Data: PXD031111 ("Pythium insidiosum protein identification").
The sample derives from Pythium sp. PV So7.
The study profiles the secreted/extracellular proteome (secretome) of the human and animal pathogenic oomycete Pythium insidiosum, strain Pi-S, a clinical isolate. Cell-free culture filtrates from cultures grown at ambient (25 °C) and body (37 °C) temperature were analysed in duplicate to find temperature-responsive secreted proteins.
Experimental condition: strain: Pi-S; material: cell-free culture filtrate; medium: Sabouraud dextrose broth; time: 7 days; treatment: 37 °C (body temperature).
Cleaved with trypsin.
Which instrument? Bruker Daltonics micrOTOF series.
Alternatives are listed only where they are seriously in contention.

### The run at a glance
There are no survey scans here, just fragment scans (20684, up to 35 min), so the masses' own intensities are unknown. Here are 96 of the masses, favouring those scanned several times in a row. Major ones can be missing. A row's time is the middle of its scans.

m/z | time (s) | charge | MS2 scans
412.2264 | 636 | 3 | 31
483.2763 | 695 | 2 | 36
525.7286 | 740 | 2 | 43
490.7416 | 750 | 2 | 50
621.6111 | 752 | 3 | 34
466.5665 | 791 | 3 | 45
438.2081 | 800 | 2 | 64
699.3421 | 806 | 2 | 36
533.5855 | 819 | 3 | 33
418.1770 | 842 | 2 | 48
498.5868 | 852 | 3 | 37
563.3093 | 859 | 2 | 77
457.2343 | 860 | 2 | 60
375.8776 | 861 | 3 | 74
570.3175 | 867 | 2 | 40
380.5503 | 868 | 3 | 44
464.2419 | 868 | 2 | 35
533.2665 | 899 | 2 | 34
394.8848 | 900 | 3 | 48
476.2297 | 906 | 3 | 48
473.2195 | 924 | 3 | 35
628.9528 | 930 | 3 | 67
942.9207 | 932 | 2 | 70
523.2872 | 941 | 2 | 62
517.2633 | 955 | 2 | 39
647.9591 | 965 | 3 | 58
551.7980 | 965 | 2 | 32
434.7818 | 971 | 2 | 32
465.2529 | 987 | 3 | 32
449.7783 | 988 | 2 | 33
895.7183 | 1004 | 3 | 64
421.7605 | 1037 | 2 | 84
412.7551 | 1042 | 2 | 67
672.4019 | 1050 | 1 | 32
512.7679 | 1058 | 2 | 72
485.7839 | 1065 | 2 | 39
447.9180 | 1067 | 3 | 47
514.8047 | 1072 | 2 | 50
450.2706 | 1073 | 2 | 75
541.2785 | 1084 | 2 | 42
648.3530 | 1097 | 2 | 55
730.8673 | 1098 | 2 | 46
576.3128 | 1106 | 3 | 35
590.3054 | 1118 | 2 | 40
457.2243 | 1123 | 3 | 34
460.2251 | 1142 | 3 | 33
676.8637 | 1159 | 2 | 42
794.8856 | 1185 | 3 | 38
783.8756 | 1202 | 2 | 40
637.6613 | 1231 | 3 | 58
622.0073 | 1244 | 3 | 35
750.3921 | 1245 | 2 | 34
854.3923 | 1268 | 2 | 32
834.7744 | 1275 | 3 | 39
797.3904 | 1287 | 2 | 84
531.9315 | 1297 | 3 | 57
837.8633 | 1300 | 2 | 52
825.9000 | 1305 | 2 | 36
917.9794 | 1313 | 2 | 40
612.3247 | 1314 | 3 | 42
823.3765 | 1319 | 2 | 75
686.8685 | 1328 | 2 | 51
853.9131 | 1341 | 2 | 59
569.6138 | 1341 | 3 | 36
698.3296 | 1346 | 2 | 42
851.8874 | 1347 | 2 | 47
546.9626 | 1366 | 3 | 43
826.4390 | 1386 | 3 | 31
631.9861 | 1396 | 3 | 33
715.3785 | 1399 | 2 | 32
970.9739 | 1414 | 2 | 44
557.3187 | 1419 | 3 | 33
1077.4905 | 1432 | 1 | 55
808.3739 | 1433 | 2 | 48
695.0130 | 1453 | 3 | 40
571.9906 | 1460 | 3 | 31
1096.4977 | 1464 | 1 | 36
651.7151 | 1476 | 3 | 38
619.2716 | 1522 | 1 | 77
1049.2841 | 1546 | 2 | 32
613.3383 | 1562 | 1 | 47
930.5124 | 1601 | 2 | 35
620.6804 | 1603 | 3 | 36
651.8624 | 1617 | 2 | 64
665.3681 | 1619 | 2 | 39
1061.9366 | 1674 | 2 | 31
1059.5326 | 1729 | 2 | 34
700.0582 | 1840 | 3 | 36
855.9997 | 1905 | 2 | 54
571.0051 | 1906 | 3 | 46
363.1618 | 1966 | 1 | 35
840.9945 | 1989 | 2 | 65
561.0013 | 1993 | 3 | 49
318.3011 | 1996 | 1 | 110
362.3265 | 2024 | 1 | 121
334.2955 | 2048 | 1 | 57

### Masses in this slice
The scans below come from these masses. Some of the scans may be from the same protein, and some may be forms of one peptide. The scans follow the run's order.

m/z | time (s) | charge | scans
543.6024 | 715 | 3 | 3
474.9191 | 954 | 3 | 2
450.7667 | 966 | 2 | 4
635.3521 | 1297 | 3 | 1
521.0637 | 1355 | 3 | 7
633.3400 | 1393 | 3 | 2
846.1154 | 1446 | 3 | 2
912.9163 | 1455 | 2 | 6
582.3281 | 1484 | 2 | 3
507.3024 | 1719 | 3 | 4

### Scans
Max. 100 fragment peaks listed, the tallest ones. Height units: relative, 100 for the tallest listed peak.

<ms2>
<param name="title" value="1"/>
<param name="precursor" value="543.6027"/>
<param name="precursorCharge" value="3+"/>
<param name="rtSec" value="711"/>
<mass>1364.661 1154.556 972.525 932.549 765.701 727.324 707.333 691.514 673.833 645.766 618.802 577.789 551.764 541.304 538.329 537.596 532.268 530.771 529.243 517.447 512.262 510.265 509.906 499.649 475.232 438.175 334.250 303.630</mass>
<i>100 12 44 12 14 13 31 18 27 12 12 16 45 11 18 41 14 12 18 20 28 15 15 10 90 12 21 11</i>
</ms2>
Sequences that fit:
1. TYKKDGTQTMPC(cam)AK [fairly high, 90%]
Peak labels:
m/z 475.232: y4
m/z 512.262: b9²⁺
m/z 537.596: parent-H2O³⁺
m/z 577.789: b10²⁺
m/z 673.833: y12-H2O²⁺
m/z 707.333: y6
m/z 1154.556: b10
m/z 1364.661: y12

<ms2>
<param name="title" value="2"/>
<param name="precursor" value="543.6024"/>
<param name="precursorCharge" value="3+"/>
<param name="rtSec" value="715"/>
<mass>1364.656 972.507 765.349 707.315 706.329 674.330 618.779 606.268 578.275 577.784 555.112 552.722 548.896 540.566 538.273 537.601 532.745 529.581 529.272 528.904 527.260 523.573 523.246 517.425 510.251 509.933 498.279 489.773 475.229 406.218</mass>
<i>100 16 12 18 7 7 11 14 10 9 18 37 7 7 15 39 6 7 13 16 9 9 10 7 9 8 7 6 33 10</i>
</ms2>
Sequences that fit:
1. TYKKDGTQTMPC(cam)AK [fairly high, 90%]
Peak labels:
m/z 475.229: y4
m/z 606.268: y5
m/z 618.779: y11²⁺
m/z 707.315: y6
m/z 1364.656: y12

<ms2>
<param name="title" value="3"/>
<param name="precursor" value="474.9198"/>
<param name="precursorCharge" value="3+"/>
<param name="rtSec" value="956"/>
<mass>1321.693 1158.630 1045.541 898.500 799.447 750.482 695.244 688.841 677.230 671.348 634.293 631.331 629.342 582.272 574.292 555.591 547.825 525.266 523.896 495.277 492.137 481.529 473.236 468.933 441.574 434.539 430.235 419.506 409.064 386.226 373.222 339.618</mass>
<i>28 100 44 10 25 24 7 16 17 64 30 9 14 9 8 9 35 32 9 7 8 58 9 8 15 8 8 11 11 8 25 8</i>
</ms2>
Sequences that fit:
1. TYIM(ox)VKPDGVQR [high, 99%]
Peak labels:
m/z 574.292: y5
m/z 671.348: y6
m/z 799.447: y7
m/z 898.500: y8
m/z 1045.541: y9
m/z 1158.630: y10
m/z 1321.693: y11

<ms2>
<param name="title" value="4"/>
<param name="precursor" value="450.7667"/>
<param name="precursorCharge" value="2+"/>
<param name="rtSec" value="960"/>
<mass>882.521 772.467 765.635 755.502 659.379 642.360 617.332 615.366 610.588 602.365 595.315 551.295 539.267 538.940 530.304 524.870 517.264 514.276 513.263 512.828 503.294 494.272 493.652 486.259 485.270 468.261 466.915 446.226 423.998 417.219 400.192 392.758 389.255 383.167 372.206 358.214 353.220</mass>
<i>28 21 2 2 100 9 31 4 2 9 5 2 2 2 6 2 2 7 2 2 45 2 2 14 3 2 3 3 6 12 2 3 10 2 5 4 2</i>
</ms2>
Sequences that fit:
1. QLGVNTIR [fairly high, 95%]
Peak labels:
m/z 389.255: y3
m/z 486.259: y4-NH3
m/z 494.272: b5-H2O
m/z 503.294: y4
m/z 595.315: b6-H2O
m/z 602.365: y5
m/z 642.360: y6-NH3
m/z 659.379: y6
m/z 772.467: y7

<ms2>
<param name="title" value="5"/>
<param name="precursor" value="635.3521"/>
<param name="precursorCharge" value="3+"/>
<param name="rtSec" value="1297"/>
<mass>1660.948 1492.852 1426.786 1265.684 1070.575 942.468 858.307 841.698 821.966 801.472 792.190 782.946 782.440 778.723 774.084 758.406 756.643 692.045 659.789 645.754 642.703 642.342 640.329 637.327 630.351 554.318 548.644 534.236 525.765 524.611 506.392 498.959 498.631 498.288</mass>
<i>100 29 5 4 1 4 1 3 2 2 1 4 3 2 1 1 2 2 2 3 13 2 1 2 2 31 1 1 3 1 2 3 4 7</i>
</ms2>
Sequences that fit:
1. GWPAPIVIKGNKFFDSK [low, 50%]
Peak labels:
m/z 554.318: y15³⁺
m/z 782.440: y14²⁺
m/z 782.946: y14²⁺ isotope
m/z 821.966: y15-H2O²⁺
m/z 942.468: y8
m/z 1070.575: y9
m/z 1265.684: y11-NH3
m/z 1492.852: y13
m/z 1660.948: y15

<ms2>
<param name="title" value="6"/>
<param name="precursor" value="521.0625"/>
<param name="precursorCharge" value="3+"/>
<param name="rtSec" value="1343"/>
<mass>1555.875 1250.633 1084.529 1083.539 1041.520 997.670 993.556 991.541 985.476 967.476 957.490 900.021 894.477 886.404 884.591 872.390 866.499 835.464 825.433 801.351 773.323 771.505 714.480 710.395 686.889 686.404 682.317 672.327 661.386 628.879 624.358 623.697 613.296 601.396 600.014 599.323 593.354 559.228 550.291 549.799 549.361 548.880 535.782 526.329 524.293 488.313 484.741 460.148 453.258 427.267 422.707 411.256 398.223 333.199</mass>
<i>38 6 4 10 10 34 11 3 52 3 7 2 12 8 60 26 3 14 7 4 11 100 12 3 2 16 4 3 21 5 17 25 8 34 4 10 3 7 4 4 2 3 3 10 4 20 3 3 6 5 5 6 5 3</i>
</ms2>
Sequences that fit: unknown

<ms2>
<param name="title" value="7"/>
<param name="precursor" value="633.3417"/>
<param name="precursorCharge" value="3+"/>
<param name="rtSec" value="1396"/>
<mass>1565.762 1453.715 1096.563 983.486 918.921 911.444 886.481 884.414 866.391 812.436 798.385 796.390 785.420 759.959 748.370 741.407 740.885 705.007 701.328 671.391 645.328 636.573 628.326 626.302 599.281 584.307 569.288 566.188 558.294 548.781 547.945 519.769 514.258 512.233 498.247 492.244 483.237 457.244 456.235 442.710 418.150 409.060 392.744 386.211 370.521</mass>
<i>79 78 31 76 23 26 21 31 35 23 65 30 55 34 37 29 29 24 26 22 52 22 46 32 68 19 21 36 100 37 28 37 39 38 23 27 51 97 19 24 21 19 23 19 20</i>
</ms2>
Sequences that fit:
1. ATDGGLIIAEATNITPQGR [fairly high, 90%]
Peak labels:
m/z 457.244: y4
m/z 558.294: y5
m/z 628.326: b7
m/z 671.391: y6
m/z 741.407: b8
m/z 785.420: y7
m/z 812.436: b9
m/z 886.481: y8

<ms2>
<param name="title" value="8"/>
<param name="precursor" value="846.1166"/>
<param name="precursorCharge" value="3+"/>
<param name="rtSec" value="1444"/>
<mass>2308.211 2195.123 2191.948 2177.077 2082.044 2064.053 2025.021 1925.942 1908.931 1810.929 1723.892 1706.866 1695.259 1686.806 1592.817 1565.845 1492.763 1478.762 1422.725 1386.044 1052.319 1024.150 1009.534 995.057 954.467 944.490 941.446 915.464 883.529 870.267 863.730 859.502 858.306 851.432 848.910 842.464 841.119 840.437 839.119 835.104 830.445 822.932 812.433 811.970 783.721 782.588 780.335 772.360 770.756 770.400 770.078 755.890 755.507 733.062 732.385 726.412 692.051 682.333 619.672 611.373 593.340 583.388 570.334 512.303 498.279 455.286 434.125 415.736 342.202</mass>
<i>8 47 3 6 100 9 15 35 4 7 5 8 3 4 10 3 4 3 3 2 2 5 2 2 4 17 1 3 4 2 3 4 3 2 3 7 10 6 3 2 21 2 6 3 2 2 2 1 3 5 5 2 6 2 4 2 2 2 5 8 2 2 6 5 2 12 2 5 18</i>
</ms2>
Sequences that fit:
1. DLLLGVDSTISHQNVNPYPKGIR [fairly high, 90%]
Peak labels:
m/z 342.202: b3
m/z 415.736: y7²⁺
m/z 455.286: b4
m/z 512.303: b5
m/z 611.373: b6
m/z 726.412: b7
m/z 732.385: y20³⁺
m/z 770.078: y21³⁺
m/z 840.437: parent-NH3³⁺
m/z 954.467: y17-H2O²⁺
m/z 1009.534: b10-H2O
m/z 1422.725: y12
m/z 1492.763: y13-NH3
m/z 1592.817: b15
m/z 1706.866: b16
m/z 1723.892: y15
m/z 1810.929: y16
m/z 1908.931: y17-NH3
m/z 1925.942: y17
m/z 2025.021: y18
m/z 2064.053: b19
m/z 2082.044: y19
m/z 2195.123: y20
m/z 2308.211: y21

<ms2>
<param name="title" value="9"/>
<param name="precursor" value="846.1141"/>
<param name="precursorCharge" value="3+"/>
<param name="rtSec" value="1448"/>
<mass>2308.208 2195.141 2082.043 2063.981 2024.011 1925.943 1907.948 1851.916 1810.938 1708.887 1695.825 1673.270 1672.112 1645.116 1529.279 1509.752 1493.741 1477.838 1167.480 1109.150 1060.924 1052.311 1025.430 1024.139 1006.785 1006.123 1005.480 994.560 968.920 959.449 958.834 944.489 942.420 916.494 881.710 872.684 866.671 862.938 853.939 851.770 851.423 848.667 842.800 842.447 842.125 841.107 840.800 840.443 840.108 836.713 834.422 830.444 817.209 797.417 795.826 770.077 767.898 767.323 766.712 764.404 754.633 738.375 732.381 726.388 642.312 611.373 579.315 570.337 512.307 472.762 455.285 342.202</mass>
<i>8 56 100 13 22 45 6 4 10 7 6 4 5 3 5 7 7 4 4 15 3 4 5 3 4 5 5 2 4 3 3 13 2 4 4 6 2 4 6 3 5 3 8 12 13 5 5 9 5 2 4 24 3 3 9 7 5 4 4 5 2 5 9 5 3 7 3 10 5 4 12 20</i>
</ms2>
Same precursor as scan 8 and at about the same time. Shared peaks include scan 8's b6, y16, y17, y19, y20, y20³⁺, y21 and y21³⁺.
Sequences that fit:
1. DLLLGVDSTISHQNVNPYPKGIR [fairly high, 90%]
Peak labels:
m/z 342.202: b3
m/z 455.285: b4
m/z 472.762: y8²⁺
m/z 512.307: b5
m/z 579.315: y10²⁺
m/z 611.373: b6
m/z 726.388: b7
m/z 732.381: y20³⁺
m/z 738.375: b14-H2O²⁺
m/z 770.077: y21³⁺
m/z 840.108: parent-H2O³⁺
m/z 840.443: parent-NH3³⁺
m/z 853.939: b16²⁺
m/z 1493.741: b14
m/z 1509.752: y13
m/z 1810.938: y16
m/z 1907.948: y17-H2O
m/z 1925.943: y17
m/z 2063.981: b19
m/z 2082.043: y19
m/z 2195.141: y20
m/z 2308.208: y21

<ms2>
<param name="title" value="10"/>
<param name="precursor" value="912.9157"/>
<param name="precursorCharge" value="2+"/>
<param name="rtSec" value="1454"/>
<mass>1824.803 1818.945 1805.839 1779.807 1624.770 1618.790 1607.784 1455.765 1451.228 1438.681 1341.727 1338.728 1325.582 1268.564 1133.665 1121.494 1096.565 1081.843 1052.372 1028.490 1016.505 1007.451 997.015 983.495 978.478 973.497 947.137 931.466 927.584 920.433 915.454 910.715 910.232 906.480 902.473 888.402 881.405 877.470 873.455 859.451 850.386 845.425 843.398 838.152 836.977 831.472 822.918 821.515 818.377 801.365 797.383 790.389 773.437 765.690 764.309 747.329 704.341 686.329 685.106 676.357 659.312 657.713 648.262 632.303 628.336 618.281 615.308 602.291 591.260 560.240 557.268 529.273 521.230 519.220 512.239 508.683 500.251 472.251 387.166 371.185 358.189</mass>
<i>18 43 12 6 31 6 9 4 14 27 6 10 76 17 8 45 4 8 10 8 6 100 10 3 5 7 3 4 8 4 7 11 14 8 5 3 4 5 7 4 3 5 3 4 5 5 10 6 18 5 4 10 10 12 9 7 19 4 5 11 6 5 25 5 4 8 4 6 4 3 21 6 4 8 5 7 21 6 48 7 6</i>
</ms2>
Sequences that fit:
1. AEWLGFNPYVEC(cam)DPK [high, 99%]
Peak labels:
m/z 387.166: b3
m/z 500.251: b4
m/z 519.220: y4
m/z 529.273: a5
m/z 557.268: b5
m/z 648.262: y5
m/z 686.329: b6-H2O
m/z 704.341: b6
m/z 747.329: y6
m/z 790.389: a7
m/z 801.365: b7-NH3
m/z 818.377: b7
m/z 915.454: b8
m/z 1007.451: y8
m/z 1121.494: y9
m/z 1268.564: y10
m/z 1325.582: y11
m/z 1438.681: y12
m/z 1624.770: y13

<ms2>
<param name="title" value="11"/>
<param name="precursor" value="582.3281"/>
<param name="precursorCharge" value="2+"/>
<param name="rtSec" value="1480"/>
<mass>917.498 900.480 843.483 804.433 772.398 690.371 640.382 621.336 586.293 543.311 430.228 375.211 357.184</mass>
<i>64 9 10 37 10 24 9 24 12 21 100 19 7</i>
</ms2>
Sequences that fit:
1. FVLNFIPEGK [high, 99%]
Peak labels:
m/z 430.228: y4
m/z 543.311: y5
m/z 621.336: b5
m/z 690.371: y6
m/z 804.433: y7
m/z 900.480: y8-NH3
m/z 917.498: y8

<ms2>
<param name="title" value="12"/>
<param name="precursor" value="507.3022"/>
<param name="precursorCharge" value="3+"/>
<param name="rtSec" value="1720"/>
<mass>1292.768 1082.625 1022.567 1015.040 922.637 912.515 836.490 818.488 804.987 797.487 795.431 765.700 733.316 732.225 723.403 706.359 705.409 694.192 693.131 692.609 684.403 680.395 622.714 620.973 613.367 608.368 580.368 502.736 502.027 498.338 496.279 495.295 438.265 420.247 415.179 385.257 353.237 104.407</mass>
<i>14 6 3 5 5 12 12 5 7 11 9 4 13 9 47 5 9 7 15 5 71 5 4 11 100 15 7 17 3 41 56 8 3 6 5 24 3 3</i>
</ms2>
Sequences that fit:
1. QVPIGLDLADILPR [high, 99%]
Peak labels:
m/z 385.257: y3
m/z 438.265: b4
m/z 495.295: b5
m/z 496.279: int PIGLD
m/z 498.338: y4
m/z 608.368: b6
m/z 613.367: y5
m/z 684.403: y6
m/z 723.403: b7
m/z 797.487: y7
m/z 818.488: b8-H2O
m/z 836.490: b8
m/z 912.515: y8
m/z 1022.567: b10
m/z 1082.625: y10
m/z 1292.768: y12

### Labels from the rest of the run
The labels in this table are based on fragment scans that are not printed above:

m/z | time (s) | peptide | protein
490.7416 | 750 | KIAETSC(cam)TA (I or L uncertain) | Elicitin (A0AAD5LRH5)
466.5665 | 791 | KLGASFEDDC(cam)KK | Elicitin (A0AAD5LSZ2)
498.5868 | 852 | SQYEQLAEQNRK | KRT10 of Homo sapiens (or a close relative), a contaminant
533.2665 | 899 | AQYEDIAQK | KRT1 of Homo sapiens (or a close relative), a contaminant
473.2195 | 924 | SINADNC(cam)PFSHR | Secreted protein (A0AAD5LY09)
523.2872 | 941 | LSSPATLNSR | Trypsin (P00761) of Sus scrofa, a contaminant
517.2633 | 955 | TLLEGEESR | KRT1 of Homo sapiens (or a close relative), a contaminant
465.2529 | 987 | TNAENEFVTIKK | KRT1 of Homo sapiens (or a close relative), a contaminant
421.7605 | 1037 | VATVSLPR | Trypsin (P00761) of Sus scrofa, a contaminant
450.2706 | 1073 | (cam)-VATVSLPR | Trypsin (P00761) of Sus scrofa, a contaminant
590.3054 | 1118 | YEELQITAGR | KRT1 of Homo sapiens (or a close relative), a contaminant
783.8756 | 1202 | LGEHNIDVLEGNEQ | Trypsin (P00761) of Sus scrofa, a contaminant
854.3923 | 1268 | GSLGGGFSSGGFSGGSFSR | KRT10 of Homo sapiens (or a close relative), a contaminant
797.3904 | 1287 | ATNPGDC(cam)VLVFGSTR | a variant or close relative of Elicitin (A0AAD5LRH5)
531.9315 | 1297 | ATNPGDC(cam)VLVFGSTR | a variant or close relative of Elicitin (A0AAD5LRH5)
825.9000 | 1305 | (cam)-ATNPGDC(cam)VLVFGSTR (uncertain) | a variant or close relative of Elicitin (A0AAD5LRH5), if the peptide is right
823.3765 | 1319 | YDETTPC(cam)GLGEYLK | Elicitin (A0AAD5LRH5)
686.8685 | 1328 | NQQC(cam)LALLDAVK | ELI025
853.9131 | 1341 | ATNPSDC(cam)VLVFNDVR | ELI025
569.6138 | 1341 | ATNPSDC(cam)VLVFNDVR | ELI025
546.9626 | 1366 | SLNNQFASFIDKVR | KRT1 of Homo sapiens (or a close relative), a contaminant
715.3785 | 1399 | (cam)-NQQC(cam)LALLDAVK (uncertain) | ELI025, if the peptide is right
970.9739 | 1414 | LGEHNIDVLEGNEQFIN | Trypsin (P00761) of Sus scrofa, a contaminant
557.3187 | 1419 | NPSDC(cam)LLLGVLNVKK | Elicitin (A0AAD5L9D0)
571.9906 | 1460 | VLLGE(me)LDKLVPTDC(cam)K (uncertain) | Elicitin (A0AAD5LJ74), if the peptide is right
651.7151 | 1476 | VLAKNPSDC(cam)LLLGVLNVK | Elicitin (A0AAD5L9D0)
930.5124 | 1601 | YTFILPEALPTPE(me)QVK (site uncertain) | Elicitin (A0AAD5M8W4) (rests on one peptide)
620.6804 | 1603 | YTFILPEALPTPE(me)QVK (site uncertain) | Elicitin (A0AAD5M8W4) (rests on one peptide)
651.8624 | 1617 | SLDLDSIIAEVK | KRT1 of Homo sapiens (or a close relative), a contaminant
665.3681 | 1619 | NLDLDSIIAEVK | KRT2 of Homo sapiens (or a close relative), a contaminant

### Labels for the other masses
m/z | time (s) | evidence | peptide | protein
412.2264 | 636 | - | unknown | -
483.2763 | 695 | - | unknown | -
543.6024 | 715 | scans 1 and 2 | TYKKDGTQTMPC(cam)AK | 1,3-beta-glucanosyltransferase (A0AAD5M1V6)
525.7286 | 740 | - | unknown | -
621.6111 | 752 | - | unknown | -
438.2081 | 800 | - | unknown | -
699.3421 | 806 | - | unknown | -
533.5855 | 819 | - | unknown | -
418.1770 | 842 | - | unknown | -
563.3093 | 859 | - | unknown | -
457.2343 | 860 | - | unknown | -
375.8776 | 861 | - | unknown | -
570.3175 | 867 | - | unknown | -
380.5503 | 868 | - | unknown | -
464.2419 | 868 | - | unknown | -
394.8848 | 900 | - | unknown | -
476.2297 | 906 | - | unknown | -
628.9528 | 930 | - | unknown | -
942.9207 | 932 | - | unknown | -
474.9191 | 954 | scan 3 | TYIM(ox)VKPDGVQR | Nucleoside diphosphate kinase (A0A8K1CTB2)
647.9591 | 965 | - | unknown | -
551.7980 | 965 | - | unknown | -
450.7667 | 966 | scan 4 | QLGVNTIR | 1,3-beta-glucanosyltransferase (A0AAD5M1V6)
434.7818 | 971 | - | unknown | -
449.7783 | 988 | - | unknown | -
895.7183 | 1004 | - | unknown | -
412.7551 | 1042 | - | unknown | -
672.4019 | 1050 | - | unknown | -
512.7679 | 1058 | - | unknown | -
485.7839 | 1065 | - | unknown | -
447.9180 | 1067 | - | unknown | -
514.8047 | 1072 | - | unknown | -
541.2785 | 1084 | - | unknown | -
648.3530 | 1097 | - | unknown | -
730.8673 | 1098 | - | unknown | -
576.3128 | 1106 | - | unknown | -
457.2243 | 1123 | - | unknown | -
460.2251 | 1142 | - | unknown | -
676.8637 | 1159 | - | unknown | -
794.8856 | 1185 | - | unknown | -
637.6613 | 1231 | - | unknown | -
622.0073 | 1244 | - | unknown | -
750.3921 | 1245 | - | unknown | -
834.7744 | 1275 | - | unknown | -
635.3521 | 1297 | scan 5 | GWPAPIVIKGNKFFDSK (uncertain) | 1,3-beta-glucanosyltransferase (A0AAD5M1V6), if the peptide is right
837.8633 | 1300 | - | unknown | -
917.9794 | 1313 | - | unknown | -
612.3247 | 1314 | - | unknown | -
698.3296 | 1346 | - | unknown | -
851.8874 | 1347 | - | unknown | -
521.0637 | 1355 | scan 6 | unknown | -
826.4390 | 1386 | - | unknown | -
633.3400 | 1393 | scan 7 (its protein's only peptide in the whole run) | ATDGGLIIAEATNITPQGR | NADH:flavin oxidoreductase/NADH oxidase N-terminal domain-containing protein (A0AAD5Q8Y5) (rests on one peptide)
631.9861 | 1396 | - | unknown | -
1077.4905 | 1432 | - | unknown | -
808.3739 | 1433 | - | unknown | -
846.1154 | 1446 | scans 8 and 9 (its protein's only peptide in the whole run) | DLLLGVDSTISHQNVNPYPKGIR | Uncharacterized protein (A0AAD5LA21) (rests on one peptide)
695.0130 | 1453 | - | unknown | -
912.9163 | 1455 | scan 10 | AEWLGFNPYVEC(cam)DPK | 1,3-beta-glucanosyltransferase (A0AAD5M1V6)
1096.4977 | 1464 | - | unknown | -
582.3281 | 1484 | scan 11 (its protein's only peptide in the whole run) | FVLNFIPEGK | Uncharacterized protein (A0AAD5M7C3) (rests on one peptide)
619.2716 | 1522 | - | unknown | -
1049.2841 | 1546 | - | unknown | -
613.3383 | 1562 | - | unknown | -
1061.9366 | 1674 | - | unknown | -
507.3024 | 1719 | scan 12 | QVPIGLDLADILPR | 1,3-beta-glucanosyltransferase (A0AAD5M1V6)
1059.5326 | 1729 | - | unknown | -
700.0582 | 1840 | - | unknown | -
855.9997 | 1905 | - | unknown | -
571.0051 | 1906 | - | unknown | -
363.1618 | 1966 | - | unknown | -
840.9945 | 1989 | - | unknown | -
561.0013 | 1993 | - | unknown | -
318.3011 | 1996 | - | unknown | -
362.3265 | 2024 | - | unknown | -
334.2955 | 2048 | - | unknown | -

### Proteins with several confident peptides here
- Scans 1, 2, 4, 10 and 12: 4 peptides of 1,3-beta-glucanosyltransferase (P43SY_004664, A0AAD5M1V6, Pythium insidiosum). These scans cover residues 124-131, 212-225, 244-257 and 276-290 of its 529 residues. Scan 5 may belong here too.